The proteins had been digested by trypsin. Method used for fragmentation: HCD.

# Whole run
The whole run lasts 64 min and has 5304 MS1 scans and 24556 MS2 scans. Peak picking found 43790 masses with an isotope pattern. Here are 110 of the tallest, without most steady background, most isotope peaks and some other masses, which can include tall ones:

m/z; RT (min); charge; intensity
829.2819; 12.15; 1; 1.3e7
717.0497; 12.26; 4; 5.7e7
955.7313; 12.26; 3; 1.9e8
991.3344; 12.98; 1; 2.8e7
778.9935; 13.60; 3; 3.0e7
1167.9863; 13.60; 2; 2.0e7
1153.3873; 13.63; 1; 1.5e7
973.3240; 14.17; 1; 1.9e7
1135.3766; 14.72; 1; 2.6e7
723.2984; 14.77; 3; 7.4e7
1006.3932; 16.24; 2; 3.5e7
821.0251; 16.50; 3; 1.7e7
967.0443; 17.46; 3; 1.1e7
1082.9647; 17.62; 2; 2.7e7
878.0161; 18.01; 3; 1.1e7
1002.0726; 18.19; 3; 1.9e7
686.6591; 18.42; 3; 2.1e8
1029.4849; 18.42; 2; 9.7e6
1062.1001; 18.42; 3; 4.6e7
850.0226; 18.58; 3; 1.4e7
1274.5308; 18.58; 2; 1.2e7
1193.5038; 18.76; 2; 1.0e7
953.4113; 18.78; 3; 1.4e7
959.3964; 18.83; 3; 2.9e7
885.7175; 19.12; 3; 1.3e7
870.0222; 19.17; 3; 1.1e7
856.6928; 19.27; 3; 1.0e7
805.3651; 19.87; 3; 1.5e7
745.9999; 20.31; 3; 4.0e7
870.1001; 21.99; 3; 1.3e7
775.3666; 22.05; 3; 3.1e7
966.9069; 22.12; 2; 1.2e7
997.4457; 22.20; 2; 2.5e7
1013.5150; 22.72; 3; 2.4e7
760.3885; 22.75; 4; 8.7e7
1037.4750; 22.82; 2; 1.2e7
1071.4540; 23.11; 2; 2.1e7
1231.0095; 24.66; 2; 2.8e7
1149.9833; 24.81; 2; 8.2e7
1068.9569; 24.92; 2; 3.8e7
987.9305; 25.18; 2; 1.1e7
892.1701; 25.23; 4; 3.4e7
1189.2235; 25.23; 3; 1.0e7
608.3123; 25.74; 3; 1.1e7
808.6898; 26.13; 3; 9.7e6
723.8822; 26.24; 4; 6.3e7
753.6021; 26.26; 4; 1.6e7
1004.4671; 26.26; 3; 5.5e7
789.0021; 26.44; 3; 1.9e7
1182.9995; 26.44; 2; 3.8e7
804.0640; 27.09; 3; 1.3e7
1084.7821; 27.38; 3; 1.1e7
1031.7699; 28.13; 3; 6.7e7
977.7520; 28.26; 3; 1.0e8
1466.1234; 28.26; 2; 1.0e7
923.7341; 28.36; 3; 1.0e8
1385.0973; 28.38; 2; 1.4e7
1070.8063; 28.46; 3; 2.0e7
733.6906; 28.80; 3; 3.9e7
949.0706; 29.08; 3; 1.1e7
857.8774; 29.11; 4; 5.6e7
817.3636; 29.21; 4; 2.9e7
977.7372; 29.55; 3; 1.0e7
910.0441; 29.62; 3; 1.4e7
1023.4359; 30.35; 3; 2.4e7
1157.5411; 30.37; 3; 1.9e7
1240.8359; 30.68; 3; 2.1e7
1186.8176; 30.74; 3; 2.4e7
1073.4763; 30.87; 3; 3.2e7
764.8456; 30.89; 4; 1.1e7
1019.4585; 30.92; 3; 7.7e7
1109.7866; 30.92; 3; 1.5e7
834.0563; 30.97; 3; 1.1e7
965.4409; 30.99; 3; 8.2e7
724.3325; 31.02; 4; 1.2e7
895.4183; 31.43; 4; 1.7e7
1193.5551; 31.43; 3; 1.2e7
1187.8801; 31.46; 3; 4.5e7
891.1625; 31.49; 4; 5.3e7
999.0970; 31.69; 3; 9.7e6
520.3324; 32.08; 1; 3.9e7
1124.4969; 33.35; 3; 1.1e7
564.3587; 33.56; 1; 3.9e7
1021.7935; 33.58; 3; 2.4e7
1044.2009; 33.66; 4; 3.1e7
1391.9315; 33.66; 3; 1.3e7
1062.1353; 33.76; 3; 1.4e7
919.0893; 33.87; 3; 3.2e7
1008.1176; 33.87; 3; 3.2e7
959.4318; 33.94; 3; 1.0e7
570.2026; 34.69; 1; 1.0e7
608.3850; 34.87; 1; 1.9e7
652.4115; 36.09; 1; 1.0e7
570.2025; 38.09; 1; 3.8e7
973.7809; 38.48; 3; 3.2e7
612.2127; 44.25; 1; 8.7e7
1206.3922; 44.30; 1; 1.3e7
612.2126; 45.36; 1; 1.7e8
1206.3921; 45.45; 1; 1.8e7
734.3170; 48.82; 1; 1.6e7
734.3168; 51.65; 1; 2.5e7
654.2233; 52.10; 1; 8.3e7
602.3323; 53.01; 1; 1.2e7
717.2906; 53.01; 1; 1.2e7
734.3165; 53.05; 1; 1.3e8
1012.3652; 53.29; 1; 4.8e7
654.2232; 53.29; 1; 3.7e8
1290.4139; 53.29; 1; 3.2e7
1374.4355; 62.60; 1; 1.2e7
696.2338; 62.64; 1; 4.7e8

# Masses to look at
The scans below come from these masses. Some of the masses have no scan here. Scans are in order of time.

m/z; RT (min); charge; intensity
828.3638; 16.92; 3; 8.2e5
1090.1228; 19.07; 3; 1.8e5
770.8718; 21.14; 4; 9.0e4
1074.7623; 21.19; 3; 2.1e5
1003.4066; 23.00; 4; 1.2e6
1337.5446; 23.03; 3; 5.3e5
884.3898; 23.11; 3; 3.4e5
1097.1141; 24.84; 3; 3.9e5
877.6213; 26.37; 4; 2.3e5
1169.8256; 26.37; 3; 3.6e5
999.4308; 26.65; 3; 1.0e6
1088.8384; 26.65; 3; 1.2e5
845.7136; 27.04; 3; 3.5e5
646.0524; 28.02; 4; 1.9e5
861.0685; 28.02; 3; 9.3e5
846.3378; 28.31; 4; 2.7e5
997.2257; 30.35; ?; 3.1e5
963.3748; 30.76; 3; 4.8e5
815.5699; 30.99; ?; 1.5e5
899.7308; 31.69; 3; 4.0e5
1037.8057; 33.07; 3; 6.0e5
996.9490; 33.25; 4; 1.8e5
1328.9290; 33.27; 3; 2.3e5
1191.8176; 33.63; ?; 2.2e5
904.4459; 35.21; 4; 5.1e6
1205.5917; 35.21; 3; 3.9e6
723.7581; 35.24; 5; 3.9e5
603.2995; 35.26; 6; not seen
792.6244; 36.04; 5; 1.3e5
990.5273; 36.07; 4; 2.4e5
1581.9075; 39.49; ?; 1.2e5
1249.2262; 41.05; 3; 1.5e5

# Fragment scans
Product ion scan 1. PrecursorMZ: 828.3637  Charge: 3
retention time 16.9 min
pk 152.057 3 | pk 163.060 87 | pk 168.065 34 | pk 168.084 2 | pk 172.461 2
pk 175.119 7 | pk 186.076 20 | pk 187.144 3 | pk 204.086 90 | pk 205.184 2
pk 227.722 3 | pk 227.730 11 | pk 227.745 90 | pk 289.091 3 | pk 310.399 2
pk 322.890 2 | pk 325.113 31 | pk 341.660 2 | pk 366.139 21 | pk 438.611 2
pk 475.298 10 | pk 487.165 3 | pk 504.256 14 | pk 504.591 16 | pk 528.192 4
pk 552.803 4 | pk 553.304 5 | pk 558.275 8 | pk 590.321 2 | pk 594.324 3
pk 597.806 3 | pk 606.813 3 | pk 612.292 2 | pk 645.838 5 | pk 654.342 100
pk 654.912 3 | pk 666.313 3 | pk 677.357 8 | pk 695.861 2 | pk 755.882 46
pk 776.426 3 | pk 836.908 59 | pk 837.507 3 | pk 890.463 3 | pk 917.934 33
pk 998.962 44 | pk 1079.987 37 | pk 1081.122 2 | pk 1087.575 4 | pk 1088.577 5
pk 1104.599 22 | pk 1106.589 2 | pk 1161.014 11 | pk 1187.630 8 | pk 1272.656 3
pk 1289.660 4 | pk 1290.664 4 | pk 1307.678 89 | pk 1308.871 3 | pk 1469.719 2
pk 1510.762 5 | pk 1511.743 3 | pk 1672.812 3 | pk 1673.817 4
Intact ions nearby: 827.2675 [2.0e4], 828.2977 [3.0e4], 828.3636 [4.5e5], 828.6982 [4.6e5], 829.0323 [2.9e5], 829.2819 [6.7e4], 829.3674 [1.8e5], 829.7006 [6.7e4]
Fragment assignments: 168.065 = HexNAc-2H2O oxonium; 175.119 = y_1; 186.076 = HexNAc-H2O oxonium; 187.144 = a_2; 204.086 = HexNAc oxonium; 366.139 = HexHexNAc oxonium; 475.298 = y_4; 504.256 = Y2+++; 504.591 = Y2+++ isotope; 528.192 = Hex2HexNAc oxonium; 552.803 = Y0++; 553.304 = Y0++ isotope; 558.275 = Y3+++; 590.321 = y_5; 654.342 = Y1++; 666.313 = Y5+++; 677.357 = y_6; 755.882 = Y2++; 776.426 = y_7; 836.908 = Y3++; 890.463 = y_8; 917.934 = Y4++; 998.962 = Y5++; 1104.599 = Y0; 1307.678 = Y1; 1510.762 = Y2; 1672.812 = Y3; 1673.817 = Y3 isotope
Leading candidate: ITN(HexNAc2Hex6)VSDATKR
Estimated probability: 0.90

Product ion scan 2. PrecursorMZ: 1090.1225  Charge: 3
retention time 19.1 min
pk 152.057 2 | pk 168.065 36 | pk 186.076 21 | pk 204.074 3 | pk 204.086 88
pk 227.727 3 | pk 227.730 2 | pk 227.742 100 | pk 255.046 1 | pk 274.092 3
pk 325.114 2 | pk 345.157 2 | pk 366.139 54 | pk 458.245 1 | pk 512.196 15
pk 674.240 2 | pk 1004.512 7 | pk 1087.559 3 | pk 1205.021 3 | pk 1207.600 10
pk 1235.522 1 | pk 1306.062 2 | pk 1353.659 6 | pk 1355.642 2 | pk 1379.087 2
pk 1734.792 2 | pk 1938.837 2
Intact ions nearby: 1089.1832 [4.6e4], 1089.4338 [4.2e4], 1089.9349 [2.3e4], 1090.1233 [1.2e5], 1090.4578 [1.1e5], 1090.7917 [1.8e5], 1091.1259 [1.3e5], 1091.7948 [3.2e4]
Fragment assignments: 168.065 = HexNAc-2H2O oxonium; 186.076 = HexNAc-H2O oxonium; 204.086 = HexNAc oxonium; 345.157 = b_3; 366.139 = HexHexNAc oxonium; 458.245 = b_4; 512.196 = HexHexNAcFuc oxonium; 1004.512 = Y0; 1207.600 = Y1; 1353.659 = Y1+Fuc; 1734.792 = Y4
Leading candidate: NMVLQNGTK with an N-glycan of about 2264 Da, composition not settled
Estimated probability: 0.90

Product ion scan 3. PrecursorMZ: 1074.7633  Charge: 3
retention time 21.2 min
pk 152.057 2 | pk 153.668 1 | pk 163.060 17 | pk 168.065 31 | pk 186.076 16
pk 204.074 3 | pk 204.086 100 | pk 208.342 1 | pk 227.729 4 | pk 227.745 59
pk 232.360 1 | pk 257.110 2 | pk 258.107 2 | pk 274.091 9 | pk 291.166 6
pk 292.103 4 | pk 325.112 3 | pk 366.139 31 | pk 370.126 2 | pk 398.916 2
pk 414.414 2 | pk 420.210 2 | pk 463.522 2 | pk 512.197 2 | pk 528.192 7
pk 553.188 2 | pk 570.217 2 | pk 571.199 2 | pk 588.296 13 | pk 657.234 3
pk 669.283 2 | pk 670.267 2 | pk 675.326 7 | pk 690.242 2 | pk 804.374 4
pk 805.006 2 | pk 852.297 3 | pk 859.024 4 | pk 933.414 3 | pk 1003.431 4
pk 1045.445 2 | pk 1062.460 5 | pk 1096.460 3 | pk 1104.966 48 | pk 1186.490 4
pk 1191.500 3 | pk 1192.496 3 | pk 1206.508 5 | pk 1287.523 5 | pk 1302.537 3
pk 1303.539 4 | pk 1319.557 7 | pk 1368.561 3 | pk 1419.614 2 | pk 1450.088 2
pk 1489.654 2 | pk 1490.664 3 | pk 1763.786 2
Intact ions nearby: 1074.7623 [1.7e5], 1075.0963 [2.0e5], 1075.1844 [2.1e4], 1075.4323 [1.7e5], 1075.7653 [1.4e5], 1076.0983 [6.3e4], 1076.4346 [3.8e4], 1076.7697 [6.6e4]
Fragment assignments: 168.065 = HexNAc-2H2O oxonium; 186.076 = HexNAc-H2O oxonium; 204.086 = HexNAc oxonium; 258.107 = int QE; 291.166 = y_3; 366.139 = HexHexNAc oxonium; 420.210 = y_4; 528.192 = Hex2HexNAc oxonium; 570.217 = b_6-H2O; 571.199 = b_6-NH3; 588.296 = y_6; 669.283 = b_7-H2O; 670.267 = b_7-NH3; 675.326 = y_7; 804.374 = y_8; 933.414 = y_9; 1003.431 = Y0++; 1045.445 = y_10-NH3; 1062.460 = y_10; 1104.966 = Y1++; 1191.500 = y_11; 1192.496 = y_11 isotope; 1206.508 = Y2++; 1287.523 = Y3++; 1302.537 = y_12-NH3; 1303.539 = y_12-NH3 isotope; 1319.557 = y_12; 1368.561 = Y4++; 1489.654 = y_14; 1490.664 = y_14 isotope
Leading candidate: ENGTDAVQEEEESPAEGSK with an N-glycan of about 1216 Da, composition not settled
Estimated probability: 0.90

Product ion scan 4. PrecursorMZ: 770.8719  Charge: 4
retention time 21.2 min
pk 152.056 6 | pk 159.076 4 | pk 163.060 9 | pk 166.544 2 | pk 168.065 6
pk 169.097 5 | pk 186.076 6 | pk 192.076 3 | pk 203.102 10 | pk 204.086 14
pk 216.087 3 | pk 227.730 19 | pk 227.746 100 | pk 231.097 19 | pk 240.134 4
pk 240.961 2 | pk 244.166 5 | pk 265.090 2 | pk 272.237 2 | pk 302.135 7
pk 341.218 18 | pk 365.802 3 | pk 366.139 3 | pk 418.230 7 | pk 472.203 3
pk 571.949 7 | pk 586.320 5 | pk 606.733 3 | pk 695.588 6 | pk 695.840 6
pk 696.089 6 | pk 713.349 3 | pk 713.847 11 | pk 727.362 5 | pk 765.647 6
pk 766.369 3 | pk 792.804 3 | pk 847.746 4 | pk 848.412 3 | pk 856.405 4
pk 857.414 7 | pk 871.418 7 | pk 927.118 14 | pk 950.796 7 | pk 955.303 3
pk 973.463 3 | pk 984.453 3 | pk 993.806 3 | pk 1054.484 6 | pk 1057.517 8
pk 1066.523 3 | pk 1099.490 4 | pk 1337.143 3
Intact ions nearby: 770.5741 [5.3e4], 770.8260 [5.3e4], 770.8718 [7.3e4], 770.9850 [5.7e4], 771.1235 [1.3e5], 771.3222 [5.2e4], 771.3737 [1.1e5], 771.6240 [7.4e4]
Fragment assignments: 203.102 = a_2; 231.097 = b_2; 240.134 = int APA; 302.135 = b_3; 418.230 = y_4; 472.203 = int PSSAE; 571.949 = y_18+++; 586.320 = y_6; 695.588 = y_30++++; 695.840 = y_30++++ isotope; 696.089 = y_30++++ 2nd isotope; 713.349 = y_31++++; 766.369 = precursor-H2O++++; 848.412 = y_18-H2O++; 856.405 = y_9-NH3; 857.414 = y_18++; 927.118 = y_30+++; 950.796 = y_31+++; 993.806 = y_32+++; 1057.517 = y_11
Leading candidate: TEAPAAGPEAKSDAAPAASDSKPSSAEPAPSSK
Estimated probability: 0.60

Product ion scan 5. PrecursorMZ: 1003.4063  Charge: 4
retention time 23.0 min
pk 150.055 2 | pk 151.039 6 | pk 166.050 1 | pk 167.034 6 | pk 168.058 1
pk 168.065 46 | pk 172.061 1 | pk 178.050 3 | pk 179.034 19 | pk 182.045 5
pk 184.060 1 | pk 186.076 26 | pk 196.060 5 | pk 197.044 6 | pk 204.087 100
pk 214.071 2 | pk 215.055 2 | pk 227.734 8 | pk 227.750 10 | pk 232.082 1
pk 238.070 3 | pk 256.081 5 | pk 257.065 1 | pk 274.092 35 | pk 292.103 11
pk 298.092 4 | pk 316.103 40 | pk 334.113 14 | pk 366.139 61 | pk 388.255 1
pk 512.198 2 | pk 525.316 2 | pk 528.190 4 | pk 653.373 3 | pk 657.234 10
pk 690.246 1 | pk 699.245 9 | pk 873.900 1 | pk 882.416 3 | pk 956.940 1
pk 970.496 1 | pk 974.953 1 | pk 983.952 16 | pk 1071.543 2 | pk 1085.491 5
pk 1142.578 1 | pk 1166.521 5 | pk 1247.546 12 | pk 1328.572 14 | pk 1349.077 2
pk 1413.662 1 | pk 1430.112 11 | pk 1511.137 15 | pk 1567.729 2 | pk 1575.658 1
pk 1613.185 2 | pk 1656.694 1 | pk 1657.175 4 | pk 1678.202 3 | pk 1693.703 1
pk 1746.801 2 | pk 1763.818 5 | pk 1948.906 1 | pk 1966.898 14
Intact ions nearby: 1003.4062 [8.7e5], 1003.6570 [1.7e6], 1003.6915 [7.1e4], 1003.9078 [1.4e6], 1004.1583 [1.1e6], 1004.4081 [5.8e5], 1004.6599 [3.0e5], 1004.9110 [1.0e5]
Fragment assignments: 168.065 = HexNAc-2H2O oxonium; 186.076 = HexNAc-H2O oxonium; 204.087 = HexNAc oxonium; 274.092 = NeuAc-H2O oxonium; 292.103 = NeuAc oxonium; 366.139 = HexHexNAc oxonium; 388.255 = y_4; 512.198 = HexHexNAcFuc oxonium; 525.316 = y_5; 528.190 = Hex2HexNAc oxonium; 653.373 = y_6; 657.234 = HexHexNAcNeuAc oxonium; 882.416 = Y0++; 970.496 = y_9; 983.952 = Y1++; 1071.543 = y_10; 1085.491 = Y2++; 1142.578 = y_11; 1166.521 = Y3++; 1247.546 = Y4++; 1328.572 = Y5++; 1763.818 = Y0; 1966.898 = Y1
Leading candidate: DAGYTNATTTDQHGLAK, glycosylated (about 2247 Da of glycan, composition uncertain)
Estimated probability: 0.90

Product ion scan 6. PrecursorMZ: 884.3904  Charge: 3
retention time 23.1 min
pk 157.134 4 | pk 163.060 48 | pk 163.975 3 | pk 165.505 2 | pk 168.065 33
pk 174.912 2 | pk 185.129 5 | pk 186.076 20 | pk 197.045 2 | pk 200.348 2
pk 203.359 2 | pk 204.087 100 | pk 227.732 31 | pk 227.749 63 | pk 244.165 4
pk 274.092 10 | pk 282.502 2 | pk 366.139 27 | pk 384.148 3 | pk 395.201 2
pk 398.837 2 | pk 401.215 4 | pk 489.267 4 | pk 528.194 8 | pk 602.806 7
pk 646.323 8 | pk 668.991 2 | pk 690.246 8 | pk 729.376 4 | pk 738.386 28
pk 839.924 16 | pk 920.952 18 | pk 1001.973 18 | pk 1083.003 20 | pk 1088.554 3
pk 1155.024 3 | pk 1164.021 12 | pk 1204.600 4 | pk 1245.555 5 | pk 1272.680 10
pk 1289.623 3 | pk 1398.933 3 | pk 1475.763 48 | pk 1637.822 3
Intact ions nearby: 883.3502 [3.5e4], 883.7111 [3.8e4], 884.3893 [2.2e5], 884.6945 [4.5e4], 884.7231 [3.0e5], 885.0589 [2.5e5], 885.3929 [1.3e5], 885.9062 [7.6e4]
Fragment assignments: 157.134 = a_2; 168.065 = HexNAc-2H2O oxonium; 185.129 = b_2; 186.076 = HexNAc-H2O oxonium; 204.087 = HexNAc oxonium; 244.165 = y_2; 366.139 = HexHexNAc oxonium; 489.267 = y_5; 528.194 = Hex2HexNAc oxonium; 738.386 = Y1++; 839.924 = Y2++; 920.952 = Y3++; 1001.973 = Y4++; 1083.003 = Y5++; 1088.554 = y_11; 1272.680 = Y0; 1475.763 = Y1
Leading candidate: ALSPN(HexNAc2Hex6)STISSAPK
Estimated probability: 0.90

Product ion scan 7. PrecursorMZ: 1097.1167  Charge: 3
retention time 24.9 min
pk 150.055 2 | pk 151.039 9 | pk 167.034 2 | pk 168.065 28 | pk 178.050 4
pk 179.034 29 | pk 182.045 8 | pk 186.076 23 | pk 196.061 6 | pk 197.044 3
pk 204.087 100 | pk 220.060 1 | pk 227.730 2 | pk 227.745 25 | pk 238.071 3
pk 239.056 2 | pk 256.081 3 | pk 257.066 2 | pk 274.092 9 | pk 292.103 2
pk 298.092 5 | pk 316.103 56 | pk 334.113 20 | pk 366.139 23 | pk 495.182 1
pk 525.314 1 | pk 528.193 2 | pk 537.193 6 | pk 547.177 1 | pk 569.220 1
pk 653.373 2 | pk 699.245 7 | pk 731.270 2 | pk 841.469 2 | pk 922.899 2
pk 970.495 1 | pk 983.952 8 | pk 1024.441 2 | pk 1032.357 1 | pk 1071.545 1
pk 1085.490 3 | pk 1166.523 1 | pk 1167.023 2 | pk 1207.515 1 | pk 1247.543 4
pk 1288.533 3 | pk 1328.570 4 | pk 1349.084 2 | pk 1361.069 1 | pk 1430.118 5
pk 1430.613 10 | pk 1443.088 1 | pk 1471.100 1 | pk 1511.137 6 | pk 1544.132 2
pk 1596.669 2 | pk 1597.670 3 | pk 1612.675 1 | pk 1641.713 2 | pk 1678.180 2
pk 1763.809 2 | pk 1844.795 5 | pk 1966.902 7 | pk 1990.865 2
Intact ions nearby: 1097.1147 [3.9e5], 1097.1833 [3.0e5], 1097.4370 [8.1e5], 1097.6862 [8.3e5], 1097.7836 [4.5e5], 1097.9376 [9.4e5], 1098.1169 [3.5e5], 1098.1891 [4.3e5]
Fragment assignments: 168.065 = HexNAc-2H2O oxonium; 186.076 = HexNAc-H2O oxonium; 204.087 = HexNAc oxonium; 366.139 = HexHexNAc oxonium; 525.314 = y_5; 528.193 = Hex2HexNAc oxonium; 653.373 = y_6; 970.495 = y_9; 983.952 = Y1++; 1071.545 = y_10; 1085.490 = Y2++; 1166.523 = Y3++; 1167.023 = Y3++ isotope; 1247.543 = Y4++; 1328.570 = Y5++; 1763.809 = Y0; 1966.902 = Y1
Leading candidate: DAGYTNATTTDQHGLAK, glycosylated (about 1525 Da of glycan, composition uncertain), taking the precursor as the M+1 isotope peak
Estimated probability: 0.90

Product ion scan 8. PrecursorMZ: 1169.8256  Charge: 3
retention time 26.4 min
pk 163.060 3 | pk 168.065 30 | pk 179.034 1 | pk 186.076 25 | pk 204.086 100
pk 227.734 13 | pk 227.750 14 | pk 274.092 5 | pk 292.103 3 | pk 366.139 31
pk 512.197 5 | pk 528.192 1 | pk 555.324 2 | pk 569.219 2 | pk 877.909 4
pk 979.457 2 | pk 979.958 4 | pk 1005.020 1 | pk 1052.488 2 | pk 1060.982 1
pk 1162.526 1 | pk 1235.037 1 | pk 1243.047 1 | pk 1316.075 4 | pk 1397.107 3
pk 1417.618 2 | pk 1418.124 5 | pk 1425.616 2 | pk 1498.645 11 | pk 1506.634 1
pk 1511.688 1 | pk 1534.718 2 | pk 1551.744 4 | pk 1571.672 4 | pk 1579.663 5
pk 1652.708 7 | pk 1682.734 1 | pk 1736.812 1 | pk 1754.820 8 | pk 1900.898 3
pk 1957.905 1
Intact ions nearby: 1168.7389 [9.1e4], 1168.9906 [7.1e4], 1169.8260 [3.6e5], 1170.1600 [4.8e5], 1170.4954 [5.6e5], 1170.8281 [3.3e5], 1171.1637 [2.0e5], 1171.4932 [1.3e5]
Fragment assignments: nothing assigned
Leading candidate: no reliable match

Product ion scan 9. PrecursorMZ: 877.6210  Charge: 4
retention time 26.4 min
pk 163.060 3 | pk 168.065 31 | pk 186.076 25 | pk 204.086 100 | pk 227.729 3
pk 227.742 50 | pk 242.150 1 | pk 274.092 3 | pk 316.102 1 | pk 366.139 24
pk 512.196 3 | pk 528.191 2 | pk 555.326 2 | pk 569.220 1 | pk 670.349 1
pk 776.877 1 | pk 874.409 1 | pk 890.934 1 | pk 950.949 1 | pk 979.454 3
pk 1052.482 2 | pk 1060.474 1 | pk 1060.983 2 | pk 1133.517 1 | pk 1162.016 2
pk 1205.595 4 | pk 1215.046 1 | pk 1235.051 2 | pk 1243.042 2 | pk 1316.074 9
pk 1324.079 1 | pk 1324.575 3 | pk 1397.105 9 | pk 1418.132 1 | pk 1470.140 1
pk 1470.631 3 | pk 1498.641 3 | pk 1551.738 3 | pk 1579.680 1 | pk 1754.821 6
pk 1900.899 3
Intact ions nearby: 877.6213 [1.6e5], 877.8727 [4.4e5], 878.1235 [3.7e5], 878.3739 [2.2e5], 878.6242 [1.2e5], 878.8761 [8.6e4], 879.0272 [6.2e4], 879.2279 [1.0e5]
Fragment assignments: 168.065 = HexNAc-2H2O oxonium; 186.076 = HexNAc-H2O oxonium; 204.086 = HexNAc oxonium; 242.150 = b_2; 366.139 = HexHexNAc oxonium; 512.196 = HexHexNAcFuc oxonium; 528.191 = Hex2HexNAc oxonium; 555.326 = y_5; 670.349 = y_6; 950.949 = Y1+Fuc++; 979.454 = Y2++; 1052.482 = Y2+Fuc++; 1060.474 = Y3++; 1060.983 = Y3++ isotope; 1551.738 = Y0; 1754.821 = Y1; 1900.899 = Y1+Fuc
Leading candidate: IQDFNYTDHTLGK, glycosylated (about 1956 Da of glycan, composition uncertain)
Estimated probability: 0.90

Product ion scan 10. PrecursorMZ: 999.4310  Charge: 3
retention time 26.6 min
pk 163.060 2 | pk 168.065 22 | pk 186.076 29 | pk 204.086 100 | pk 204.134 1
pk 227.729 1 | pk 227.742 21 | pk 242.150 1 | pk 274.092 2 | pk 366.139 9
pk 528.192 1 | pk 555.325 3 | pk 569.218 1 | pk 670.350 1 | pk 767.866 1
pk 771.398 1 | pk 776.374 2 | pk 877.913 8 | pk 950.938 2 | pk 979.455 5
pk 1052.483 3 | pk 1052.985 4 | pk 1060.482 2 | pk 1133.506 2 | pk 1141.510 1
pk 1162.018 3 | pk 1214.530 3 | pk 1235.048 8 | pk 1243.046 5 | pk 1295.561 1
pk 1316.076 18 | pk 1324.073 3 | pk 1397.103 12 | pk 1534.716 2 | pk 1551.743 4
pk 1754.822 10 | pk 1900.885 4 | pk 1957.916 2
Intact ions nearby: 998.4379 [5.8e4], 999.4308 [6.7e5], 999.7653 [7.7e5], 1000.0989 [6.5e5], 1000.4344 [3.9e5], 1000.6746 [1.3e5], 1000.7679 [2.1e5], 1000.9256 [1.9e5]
Fragment assignments: 168.065 = HexNAc-2H2O oxonium; 186.076 = HexNAc-H2O oxonium; 204.086 = HexNAc oxonium; 204.134 = y_2; 242.150 = b_2; 366.139 = HexHexNAc oxonium; 528.192 = Hex2HexNAc oxonium; 555.325 = y_5; 670.350 = y_6; 771.398 = y_7; 776.374 = Y0++; 877.913 = Y1++; 950.938 = Y1+Fuc++; 979.455 = Y2++; 1052.483 = Y2+Fuc++; 1052.985 = Y2+Fuc++ isotope; 1060.482 = Y3++; 1141.510 = Y4++; 1551.743 = Y0; 1754.822 = Y1; 1900.885 = Y1+Fuc
Leading candidate: IQDFN(HexNAc4Hex3Fuc1)YTDHTLGK
Estimated probability: 0.90

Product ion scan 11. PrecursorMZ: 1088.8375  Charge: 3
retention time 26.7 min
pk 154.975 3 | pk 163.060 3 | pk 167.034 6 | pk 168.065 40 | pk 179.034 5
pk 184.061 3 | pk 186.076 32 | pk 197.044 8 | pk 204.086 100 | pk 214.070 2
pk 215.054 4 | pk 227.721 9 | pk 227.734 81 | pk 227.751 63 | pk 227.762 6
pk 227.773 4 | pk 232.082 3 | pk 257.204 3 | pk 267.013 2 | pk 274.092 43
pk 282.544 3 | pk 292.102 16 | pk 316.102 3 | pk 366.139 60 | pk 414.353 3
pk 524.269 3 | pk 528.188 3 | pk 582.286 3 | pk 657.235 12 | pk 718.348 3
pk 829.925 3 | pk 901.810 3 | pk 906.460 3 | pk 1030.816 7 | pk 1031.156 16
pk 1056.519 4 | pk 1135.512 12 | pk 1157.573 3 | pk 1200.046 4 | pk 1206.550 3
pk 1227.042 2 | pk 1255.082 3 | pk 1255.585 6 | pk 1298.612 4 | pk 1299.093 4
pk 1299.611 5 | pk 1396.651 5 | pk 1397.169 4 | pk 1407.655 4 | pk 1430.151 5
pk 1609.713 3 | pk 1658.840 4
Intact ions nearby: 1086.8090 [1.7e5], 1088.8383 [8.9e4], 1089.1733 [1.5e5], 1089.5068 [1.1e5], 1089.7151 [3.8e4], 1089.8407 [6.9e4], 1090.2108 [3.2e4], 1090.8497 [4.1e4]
Fragment assignments: 718.348 = y_7; 1030.816 = y_33+++; 1031.156 = y_33+++ isotope; 1135.512 = y_12; 1206.550 = y_25++; 1255.082 = y_26++; 1255.585 = y_26++ isotope; 1298.612 = y_27++; 1396.651 = y_29++; 1407.655 = y_15; 1609.713 = y_17
Leading candidate: SSPGGSPVSPAAPPLTDHSDGNTSGSSVGSQPSSR
Estimated probability: 0.60

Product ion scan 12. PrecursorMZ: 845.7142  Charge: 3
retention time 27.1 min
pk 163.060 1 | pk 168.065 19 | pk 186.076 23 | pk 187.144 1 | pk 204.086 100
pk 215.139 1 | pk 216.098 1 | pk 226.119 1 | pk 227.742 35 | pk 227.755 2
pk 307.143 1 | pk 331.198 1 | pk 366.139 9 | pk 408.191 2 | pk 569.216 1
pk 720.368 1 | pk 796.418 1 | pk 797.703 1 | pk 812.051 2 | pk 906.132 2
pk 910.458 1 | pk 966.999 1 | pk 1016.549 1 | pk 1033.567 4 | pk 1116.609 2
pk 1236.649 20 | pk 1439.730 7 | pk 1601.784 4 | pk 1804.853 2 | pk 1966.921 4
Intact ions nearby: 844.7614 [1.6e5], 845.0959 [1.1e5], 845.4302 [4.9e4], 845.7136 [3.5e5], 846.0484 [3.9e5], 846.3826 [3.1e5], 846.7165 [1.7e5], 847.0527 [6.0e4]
Fragment assignments: 168.065 = HexNAc-2H2O oxonium; 186.076 = HexNAc-H2O oxonium; 187.144 = a_2; 204.086 = HexNAc oxonium; 215.139 = b_2; 307.143 = y_2; 366.139 = HexHexNAc oxonium; 408.191 = y_3; 720.368 = Y2++; 1033.567 = Y0; 1236.649 = Y1; 1439.730 = Y2; 1601.784 = Y3
Leading candidate: TIIAN(HexNAc5Hex3)LTC(cam)K
Estimated probability: 0.90

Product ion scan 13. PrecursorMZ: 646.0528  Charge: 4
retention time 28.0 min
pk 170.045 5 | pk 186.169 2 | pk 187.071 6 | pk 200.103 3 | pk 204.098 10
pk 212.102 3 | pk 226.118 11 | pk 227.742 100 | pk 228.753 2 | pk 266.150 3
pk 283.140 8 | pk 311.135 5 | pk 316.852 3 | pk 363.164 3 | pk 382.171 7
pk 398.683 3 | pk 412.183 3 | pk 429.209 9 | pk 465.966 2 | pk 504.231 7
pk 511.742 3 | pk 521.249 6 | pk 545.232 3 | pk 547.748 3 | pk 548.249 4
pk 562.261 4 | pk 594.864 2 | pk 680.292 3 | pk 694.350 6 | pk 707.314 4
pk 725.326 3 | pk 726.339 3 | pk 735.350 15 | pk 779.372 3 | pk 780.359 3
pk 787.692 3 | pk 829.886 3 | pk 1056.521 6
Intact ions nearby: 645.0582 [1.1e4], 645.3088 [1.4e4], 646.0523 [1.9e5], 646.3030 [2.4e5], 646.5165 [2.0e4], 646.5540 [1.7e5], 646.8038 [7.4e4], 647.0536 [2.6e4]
Fragment assignments: 187.071 = y_2-NH3; 204.098 = y_2; 266.150 = int PPA; 283.140 = int PQG; 311.135 = b_3-NH3; 363.164 = int YAQ; 382.171 = b_4-NH3; 412.183 = y_4-NH3; 429.209 = y_4; 545.232 = b_5-NH3; 562.261 = b_5; 694.350 = y_7; 707.314 = b_6-H2O; 725.326 = b_6; 735.350 = y_14++; 1056.521 = y_10
Leading candidate: QQAAYYAQTSPQGMPQHPPAPQGQ
Estimated probability: 0.90

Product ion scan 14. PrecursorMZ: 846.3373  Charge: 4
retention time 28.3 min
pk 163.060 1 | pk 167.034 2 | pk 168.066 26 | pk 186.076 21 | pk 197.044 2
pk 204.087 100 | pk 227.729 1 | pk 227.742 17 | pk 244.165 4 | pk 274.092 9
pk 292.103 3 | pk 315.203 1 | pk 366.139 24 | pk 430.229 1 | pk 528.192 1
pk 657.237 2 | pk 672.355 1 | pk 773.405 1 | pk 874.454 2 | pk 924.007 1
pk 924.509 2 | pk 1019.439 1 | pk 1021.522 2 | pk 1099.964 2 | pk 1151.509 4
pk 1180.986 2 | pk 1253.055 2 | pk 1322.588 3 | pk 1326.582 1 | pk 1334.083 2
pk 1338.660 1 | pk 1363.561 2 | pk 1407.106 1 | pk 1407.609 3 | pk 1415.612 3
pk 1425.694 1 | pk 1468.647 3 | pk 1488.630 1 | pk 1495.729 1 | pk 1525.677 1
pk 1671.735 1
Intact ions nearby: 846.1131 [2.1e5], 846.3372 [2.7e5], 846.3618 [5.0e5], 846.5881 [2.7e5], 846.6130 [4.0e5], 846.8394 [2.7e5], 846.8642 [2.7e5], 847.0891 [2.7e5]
Fragment assignments: nothing assigned
Leading candidate: no peptide assigned

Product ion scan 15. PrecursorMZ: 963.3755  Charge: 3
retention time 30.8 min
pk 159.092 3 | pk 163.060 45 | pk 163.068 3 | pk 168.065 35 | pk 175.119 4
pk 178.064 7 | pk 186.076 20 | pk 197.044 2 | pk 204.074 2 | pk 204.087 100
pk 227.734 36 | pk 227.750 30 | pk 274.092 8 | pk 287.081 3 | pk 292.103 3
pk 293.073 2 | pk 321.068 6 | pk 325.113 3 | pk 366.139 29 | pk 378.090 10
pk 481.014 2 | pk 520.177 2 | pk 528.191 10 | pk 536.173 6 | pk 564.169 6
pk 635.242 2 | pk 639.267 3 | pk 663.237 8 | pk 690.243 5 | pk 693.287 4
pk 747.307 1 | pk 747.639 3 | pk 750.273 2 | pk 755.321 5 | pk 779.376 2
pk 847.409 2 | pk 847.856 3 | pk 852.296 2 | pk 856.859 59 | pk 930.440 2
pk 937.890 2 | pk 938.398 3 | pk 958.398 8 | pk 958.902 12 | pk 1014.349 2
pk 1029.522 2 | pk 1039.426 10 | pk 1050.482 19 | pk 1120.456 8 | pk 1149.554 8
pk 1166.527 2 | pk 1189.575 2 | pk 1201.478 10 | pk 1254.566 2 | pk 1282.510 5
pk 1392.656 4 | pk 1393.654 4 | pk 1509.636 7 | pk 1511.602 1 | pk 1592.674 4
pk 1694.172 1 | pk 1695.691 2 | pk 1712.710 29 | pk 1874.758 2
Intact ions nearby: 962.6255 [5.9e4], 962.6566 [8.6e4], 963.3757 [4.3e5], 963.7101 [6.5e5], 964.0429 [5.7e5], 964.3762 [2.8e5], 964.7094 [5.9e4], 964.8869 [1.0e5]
Fragment assignments: 159.092 = imm W; 168.065 = HexNAc-2H2O oxonium; 175.119 = y_1; 186.076 = HexNAc-H2O oxonium; 204.087 = HexNAc oxonium; 293.073 = a_2; 321.068 = b_2; 366.139 = HexHexNAc oxonium; 378.090 = b_3; 528.191 = Hex2HexNAc oxonium; 536.173 = a_4; 564.169 = b_4; 635.242 = a_5; 639.267 = Y2+++; 663.237 = b_5; 693.287 = Y3+++; 747.307 = Y4+++; 747.639 = Y4+++ isotope; 750.273 = b_6; 755.321 = Y0++; 847.409 = y_7; 856.859 = Y1++; 958.398 = Y2++; 958.902 = Y2++ isotope; 1039.426 = Y3++; 1120.456 = Y4++; 1189.575 = y_10; 1201.478 = Y5++; 1509.636 = Y0; 1712.710 = Y1
Leading candidate: C(cam)C(cam)GWVSPSNWTR plus an N-glycan near 1378 Da; its composition is open
Estimated probability: 0.90

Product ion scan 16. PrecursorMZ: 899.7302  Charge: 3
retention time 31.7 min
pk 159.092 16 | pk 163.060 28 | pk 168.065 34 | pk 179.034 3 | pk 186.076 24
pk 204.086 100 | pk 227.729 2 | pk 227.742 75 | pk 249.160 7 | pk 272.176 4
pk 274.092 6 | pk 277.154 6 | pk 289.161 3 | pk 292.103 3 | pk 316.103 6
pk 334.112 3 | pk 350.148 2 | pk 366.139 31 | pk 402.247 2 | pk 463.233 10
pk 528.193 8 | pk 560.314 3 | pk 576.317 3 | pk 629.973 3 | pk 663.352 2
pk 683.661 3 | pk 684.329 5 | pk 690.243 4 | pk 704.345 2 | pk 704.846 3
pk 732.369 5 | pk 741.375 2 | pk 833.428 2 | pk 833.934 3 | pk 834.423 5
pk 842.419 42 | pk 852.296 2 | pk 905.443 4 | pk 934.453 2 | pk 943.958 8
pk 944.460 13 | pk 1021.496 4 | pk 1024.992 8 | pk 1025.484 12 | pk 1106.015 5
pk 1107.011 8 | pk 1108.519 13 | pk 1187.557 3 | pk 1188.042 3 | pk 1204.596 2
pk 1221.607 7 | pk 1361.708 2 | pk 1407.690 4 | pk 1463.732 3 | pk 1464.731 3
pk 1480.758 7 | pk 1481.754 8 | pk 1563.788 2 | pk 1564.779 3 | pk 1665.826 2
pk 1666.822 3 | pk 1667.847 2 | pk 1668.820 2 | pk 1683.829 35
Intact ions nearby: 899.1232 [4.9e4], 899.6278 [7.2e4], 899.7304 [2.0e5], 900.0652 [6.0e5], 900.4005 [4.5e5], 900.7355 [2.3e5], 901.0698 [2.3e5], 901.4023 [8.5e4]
Fragment assignments: 159.092 = imm W; 168.065 = HexNAc-2H2O oxonium; 186.076 = HexNAc-H2O oxonium; 204.086 = HexNAc oxonium; 249.160 = a_2; 277.154 = b_2; 289.161 = y_2; 350.148 = int YW; 366.139 = HexHexNAc oxonium; 402.247 = y_3; 463.233 = b_3; 528.193 = Hex2HexNAc oxonium; 560.314 = y_5; 576.317 = b_4; 663.352 = b_5; 683.661 = Y3+++; 732.369 = b_6-H2O; 842.419 = Y1++; 905.443 = y_9; 943.958 = Y2++; 944.460 = Y2++ isotope; 1024.992 = Y3++; 1106.015 = Y4++; 1204.596 = y_11; 1480.758 = Y0; 1481.754 = Y0 isotope; 1683.829 = Y1
Leading candidate: LYWISSGNGTINR carrying about 1216 Da of N-glycan of unsettled composition
Estimated probability: 0.90

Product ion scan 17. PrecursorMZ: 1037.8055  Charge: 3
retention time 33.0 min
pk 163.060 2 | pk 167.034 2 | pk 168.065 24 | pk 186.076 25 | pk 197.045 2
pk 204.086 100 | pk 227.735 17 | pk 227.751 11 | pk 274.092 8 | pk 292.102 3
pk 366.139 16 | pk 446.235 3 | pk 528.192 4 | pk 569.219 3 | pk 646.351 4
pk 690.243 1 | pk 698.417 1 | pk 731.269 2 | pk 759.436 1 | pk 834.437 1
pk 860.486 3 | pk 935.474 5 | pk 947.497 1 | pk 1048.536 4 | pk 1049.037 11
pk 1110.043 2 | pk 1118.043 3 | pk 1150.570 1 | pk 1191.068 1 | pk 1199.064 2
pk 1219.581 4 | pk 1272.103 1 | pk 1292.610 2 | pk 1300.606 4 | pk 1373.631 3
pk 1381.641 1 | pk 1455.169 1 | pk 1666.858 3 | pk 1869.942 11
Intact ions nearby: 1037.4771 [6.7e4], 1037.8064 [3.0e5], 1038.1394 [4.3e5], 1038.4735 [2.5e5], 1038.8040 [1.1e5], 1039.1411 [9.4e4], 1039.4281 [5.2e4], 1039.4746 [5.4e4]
Fragment assignments: 168.065 = HexNAc-2H2O oxonium; 186.076 = HexNAc-H2O oxonium; 204.086 = HexNAc oxonium; 366.139 = HexHexNAc oxonium; 446.235 = y_4; 528.192 = Hex2HexNAc oxonium; 646.351 = y_6; 759.436 = y_7; 860.486 = y_8; 935.474 = Y1++; 1110.043 = Y2+Fuc++; 1118.043 = Y3++; 1199.064 = Y4++; 1666.858 = Y0; 1869.942 = Y1
Leading candidate: LSLSENYTLSINNAK carrying about 1445 Da of N-glycan of unsettled composition
Estimated probability: 0.90

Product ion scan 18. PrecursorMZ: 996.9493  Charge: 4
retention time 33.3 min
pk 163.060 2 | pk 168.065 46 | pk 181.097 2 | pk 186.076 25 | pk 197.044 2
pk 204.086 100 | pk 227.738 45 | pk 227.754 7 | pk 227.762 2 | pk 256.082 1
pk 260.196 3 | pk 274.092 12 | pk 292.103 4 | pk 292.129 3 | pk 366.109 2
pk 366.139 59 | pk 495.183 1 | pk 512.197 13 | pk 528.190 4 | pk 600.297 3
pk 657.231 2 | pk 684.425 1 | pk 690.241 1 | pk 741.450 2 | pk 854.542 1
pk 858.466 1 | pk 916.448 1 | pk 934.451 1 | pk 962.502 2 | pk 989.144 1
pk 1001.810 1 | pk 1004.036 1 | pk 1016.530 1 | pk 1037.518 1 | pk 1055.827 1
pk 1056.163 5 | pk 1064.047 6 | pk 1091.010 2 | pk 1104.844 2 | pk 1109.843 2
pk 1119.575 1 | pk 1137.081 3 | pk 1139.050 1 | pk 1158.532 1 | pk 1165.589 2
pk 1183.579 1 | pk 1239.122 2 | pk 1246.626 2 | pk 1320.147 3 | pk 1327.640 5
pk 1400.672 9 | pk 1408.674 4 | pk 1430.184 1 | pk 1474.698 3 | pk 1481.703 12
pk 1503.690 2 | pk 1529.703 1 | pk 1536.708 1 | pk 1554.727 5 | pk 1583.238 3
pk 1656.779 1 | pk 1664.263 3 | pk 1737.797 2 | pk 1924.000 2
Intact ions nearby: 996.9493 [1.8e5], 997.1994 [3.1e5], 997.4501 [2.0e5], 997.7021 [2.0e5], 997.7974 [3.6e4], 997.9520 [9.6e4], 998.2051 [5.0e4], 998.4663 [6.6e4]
Fragment assignments: 168.065 = HexNAc-2H2O oxonium; 186.076 = HexNAc-H2O oxonium; 204.086 = HexNAc oxonium; 260.196 = y_2; 274.092 = NeuAc-H2O oxonium; 292.103 = NeuAc oxonium; 292.129 = b_2; 366.139 = HexHexNAc oxonium; 512.197 = HexHexNAcFuc oxonium; 528.190 = Hex2HexNAc oxonium; 657.231 = HexHexNAcNeuAc oxonium; 684.425 = y_6; 741.450 = y_7; 854.542 = y_8; 962.502 = Y0++; 1064.047 = Y1++; 1137.081 = Y1+Fuc++; 1165.589 = Y2++; 1183.579 = b_10; 1246.626 = Y3++; 1327.640 = Y4++; 1408.674 = Y5++; 1924.000 = Y0
Leading candidate: YQPIN(HexNAc4Hex5Fuc1NeuAc1)STHELGPLVDLK as its M+1 isotope
Estimated probability: 0.90

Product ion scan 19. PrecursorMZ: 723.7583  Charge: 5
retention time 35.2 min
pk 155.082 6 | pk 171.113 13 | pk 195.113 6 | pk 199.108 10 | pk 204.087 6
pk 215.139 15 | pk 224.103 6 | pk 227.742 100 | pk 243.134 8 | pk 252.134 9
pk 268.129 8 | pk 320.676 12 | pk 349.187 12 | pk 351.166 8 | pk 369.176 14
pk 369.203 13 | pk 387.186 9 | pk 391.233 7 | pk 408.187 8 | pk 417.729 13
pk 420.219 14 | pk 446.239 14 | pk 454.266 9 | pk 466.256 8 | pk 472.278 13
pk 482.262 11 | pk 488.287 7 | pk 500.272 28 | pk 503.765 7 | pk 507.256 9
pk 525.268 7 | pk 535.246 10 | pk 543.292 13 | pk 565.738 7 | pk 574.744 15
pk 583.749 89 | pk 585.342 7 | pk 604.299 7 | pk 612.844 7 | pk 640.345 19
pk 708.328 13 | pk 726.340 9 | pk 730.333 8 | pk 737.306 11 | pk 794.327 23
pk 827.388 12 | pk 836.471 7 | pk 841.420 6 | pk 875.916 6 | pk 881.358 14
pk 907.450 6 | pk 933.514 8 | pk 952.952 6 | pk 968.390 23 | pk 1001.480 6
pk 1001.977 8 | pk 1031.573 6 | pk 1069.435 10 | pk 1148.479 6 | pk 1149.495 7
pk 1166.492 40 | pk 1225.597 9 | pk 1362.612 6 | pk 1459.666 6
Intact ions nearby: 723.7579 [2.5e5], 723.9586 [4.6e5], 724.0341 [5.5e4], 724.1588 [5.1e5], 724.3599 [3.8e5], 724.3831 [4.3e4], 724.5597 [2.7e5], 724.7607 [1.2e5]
Fragment assignments: 155.082 = int GP; 171.113 = int GL; 195.113 = int PP; 199.108 = int PT; 215.139 = a_2; 243.134 = b_2; 252.134 = int GPP; 268.129 = y_5++; 349.187 = int GPPP; 369.176 = b_4-H2O; 387.186 = b_4; 391.233 = int PPPV; 420.219 = y_4; 446.239 = int PPPPG; 472.278 = a_5; 482.262 = b_5-H2O; 488.287 = int PPPPV; 500.272 = b_5; 525.268 = int PSGPSV; 535.246 = y_5; 543.292 = int PPPPPG; 574.744 = y_12-H2O++; 583.749 = y_12++; 585.342 = int PPPPPV; 730.333 = y_15++; 737.306 = y_7; 794.327 = y_8; 827.388 = y_17++; 875.916 = y_18++; 881.358 = y_9; 907.450 = b_10-H2O; 952.952 = y_20++; 968.390 = y_10; 1001.480 = y_21++; 1001.977 = y_21++ isotope; 1069.435 = y_11; 1148.479 = y_12-H2O; 1166.492 = y_12; 1225.597 = b_14; 1362.612 = y_14; 1459.666 = y_15
Leading candidate: ELSGLPSGPSVGSGPPPPPPGPPPPPVPTSSGSDDSASR
Estimated probability: 0.90

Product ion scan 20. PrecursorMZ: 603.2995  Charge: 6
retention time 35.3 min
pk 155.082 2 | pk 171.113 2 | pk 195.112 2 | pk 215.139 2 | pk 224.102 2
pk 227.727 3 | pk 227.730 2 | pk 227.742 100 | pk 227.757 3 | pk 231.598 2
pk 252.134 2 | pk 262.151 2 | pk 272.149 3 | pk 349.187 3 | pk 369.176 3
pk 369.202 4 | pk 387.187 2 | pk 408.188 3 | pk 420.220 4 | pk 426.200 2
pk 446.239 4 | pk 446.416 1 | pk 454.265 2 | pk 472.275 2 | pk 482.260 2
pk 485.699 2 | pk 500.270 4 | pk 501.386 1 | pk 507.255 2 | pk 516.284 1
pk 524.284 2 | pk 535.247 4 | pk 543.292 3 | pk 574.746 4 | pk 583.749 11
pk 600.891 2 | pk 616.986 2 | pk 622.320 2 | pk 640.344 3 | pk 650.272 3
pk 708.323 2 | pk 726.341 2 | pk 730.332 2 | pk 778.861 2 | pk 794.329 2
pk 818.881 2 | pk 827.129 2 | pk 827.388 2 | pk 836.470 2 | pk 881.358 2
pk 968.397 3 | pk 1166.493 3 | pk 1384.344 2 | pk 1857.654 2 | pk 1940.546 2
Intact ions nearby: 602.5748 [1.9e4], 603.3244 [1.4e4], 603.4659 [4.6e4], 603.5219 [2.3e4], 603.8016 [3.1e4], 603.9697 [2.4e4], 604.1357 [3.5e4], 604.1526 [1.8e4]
The same neutral mass as scan 19, in a different charge state and at about the same time. The peaks in common include that scan's y_5, y_8, y_9, y_10, y_12, y_12++, y_15++ and y_17++.
Fragment assignments: 215.139 = a_2; 252.134 = int GPP; 262.151 = y_2; 349.187 = int GPPP; 369.176 = b_4-H2O; 387.187 = b_4; 420.220 = y_4; 426.200 = int PSGPS; 446.239 = int PPPPG; 472.275 = a_5; 482.260 = b_5-H2O; 500.270 = b_5; 535.247 = y_5; 543.292 = int PPPPPG; 574.746 = y_12-H2O++; 583.749 = y_12++; 650.272 = y_6; 730.332 = y_15++; 778.861 = y_16++; 794.329 = y_8; 818.881 = y_17-NH3++; 827.388 = y_17++; 881.358 = y_9; 968.397 = y_10; 1166.493 = y_12
Leading candidate: ELSGLPSGPSVGSGPPPPPPGPPPPPVPTSSGSDDSASR
Estimated probability: 0.90

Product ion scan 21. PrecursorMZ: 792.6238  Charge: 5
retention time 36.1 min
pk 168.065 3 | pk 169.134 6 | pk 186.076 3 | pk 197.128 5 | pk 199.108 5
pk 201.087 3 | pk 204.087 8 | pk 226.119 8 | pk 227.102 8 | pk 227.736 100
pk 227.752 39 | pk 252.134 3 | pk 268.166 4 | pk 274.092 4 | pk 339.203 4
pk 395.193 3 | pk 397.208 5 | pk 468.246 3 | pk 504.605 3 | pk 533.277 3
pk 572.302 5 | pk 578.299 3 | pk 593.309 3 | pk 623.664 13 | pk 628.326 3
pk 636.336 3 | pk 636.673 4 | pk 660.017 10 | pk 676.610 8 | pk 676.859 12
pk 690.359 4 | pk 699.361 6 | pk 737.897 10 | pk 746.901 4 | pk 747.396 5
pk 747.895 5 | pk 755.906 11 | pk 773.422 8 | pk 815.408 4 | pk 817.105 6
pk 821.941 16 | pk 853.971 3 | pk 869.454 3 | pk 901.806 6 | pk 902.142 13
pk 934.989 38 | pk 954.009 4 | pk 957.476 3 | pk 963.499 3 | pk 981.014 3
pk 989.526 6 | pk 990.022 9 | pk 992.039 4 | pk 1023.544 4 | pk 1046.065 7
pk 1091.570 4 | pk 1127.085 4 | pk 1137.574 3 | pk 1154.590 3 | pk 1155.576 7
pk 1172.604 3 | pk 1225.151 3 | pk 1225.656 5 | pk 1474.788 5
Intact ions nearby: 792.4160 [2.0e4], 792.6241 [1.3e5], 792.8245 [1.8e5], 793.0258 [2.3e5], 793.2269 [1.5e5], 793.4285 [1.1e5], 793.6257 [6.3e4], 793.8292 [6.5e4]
Fragment assignments: 226.119 = b_2; 268.166 = int PVA; 339.203 = int PQL; 395.193 = int PEPA; 397.208 = int PVAE; 468.246 = int LPEQ; 572.302 = y_5; 578.299 = b_12-NH3++; 623.664 = y_18+++; 636.336 = int PPKEPS; 690.359 = b_14-H2O++; 699.361 = b_14++; 737.897 = y_14++; 746.901 = b_15-H2O++; 747.396 = b_15-NH3++; 747.895 = b_15-NH3++ isotope; 755.906 = b_15++; 773.422 = y_15++; 815.408 = b_8-NH3; 817.105 = y_24+++; 821.941 = y_16++; 853.971 = b_17++; 934.989 = y_18++; 954.009 = b_19++; 981.014 = b_20-NH3++; 989.526 = b_20++; 990.022 = b_20++ isotope; 1023.544 = y_10; 1046.065 = b_21++; 1091.570 = y_21++; 1127.085 = y_22++; 1154.590 = b_12-H2O; 1155.576 = b_12-NH3; 1172.604 = b_12; 1225.151 = y_24++; 1225.656 = y_24++ isotope; 1474.788 = y_14
Leading candidate: QPTLHGPTPATAPQLPVAEALPEPAPPKEPSGPLPEQAK
Estimated probability: 0.90

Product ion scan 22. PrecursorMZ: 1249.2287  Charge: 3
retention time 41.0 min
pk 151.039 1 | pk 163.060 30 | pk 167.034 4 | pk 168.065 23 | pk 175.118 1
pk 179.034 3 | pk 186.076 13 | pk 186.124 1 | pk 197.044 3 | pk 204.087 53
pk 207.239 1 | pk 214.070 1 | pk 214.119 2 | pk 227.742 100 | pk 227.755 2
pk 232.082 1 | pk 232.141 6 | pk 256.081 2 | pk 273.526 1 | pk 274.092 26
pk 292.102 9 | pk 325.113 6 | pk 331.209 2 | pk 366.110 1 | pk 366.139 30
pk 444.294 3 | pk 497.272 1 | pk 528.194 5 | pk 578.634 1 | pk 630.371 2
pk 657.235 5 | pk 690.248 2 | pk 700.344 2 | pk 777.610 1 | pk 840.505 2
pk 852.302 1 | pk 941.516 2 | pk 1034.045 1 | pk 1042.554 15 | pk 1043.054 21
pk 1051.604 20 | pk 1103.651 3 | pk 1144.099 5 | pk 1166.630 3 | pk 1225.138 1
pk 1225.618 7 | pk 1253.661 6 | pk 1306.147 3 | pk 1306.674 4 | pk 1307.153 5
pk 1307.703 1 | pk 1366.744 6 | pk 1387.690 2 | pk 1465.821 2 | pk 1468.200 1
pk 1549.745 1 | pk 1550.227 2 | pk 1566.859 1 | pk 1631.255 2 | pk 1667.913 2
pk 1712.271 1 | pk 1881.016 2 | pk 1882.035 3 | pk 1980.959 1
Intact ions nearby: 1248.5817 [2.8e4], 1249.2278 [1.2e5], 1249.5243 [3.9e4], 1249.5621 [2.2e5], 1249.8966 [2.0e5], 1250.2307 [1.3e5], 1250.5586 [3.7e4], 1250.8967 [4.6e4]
Fragment assignments: 168.065 = HexNAc-2H2O oxonium; 175.118 = y_1; 186.076 = HexNAc-H2O oxonium; 186.124 = a_2; 204.087 = HexNAc oxonium; 214.119 = b_2; 232.141 = y_2; 331.209 = y_3; 366.139 = HexHexNAc oxonium; 444.294 = y_4; 497.272 = b_5-H2O; 528.194 = Hex2HexNAc oxonium; 630.371 = y_5; 840.505 = y_7; 1042.554 = Y1++; 1043.054 = Y1++ isotope; 1051.604 = y_9; 1144.099 = Y2++; 1166.630 = y_10; 1253.661 = y_11; 1306.147 = Y4++; 1366.744 = y_12; 1465.821 = y_13; 1566.859 = y_14; 1667.913 = y_15; 1881.016 = Y0; 1882.035 = Y0 isotope
Leading candidate: NVTTVLSDPNPIWLVGR, glycosylated (about 1865 Da of glycan, composition uncertain)
Estimated probability: 0.90

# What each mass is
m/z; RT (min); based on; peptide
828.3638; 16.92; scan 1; ITN(HexNAc2Hex6)VSDATKR
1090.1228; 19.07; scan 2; NMVLQNGTK carrying about 2264 Da of N-glycan of unsettled composition
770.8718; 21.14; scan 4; TEAPAAGPEAKSDAAPAASDSKPSSAEPAPSSK (uncertain)
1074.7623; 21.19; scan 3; ENGTDAVQEEEESPAEGSK carrying about 1216 Da of N-glycan of unsettled composition
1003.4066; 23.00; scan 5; DAGYTNATTTDQHGLAK plus an N-glycan near 2247 Da; its composition is open
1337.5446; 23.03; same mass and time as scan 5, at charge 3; DAGYTNATTTDQHGLAK, glycosylated (about 2247 Da of glycan, composition uncertain)
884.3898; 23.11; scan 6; ALSPN(HexNAc2Hex6)STISSAPK
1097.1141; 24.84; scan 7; DAGYTNATTTDQHGLAK, glycosylated (about 1525 Da of glycan, composition uncertain), taking the precursor as the M+1 isotope peak
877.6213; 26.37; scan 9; IQDFNYTDHTLGK, glycosylated (about 1956 Da of glycan, composition uncertain)
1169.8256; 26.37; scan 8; unknown
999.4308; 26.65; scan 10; IQDFN(HexNAc4Hex3Fuc1)YTDHTLGK
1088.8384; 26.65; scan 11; SSPGGSPVSPAAPPLTDHSDGNTSGSSVGSQPSSR (uncertain)
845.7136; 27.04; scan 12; TIIAN(HexNAc5Hex3)LTC(cam)K
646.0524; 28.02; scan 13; QQAAYYAQTSPQGMPQHPPAPQGQ
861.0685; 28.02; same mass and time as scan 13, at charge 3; QQAAYYAQTSPQGMPQHPPAPQGQ
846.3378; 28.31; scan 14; unknown
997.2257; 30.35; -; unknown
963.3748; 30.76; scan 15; C(cam)C(cam)GWVSPSNWTR carrying about 1378 Da of N-glycan of unsettled composition
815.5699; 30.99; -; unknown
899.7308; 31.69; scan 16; LYWISSGNGTINR carrying about 1216 Da of N-glycan of unsettled composition
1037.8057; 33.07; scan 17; LSLSENYTLSINNAK, glycosylated (about 1445 Da of glycan, composition uncertain)
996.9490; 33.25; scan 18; YQPIN(HexNAc4Hex5Fuc1NeuAc1)STHELGPLVDLK as its M+1 isotope
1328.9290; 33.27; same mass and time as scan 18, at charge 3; YQPIN(HexNAc4Hex5Fuc1NeuAc1)STHELGPLVDLK as its M+1 isotope
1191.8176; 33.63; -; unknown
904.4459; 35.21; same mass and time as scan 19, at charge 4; ELSGLPSGPSVGSGPPPPPPGPPPPPVPTSSGSDDSASR
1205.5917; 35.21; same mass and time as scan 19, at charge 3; ELSGLPSGPSVGSGPPPPPPGPPPPPVPTSSGSDDSASR
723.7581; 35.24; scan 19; ELSGLPSGPSVGSGPPPPPPGPPPPPVPTSSGSDDSASR
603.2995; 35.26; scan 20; ELSGLPSGPSVGSGPPPPPPGPPPPPVPTSSGSDDSASR
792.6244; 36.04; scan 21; QPTLHGPTPATAPQLPVAEALPEPAPPKEPSGPLPEQAK
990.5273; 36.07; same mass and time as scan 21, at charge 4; QPTLHGPTPATAPQLPVAEALPEPAPPKEPSGPLPEQAK
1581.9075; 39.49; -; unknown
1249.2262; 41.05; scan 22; NVTTVLSDPNPIWLVGR carrying about 1865 Da of N-glycan of unsettled composition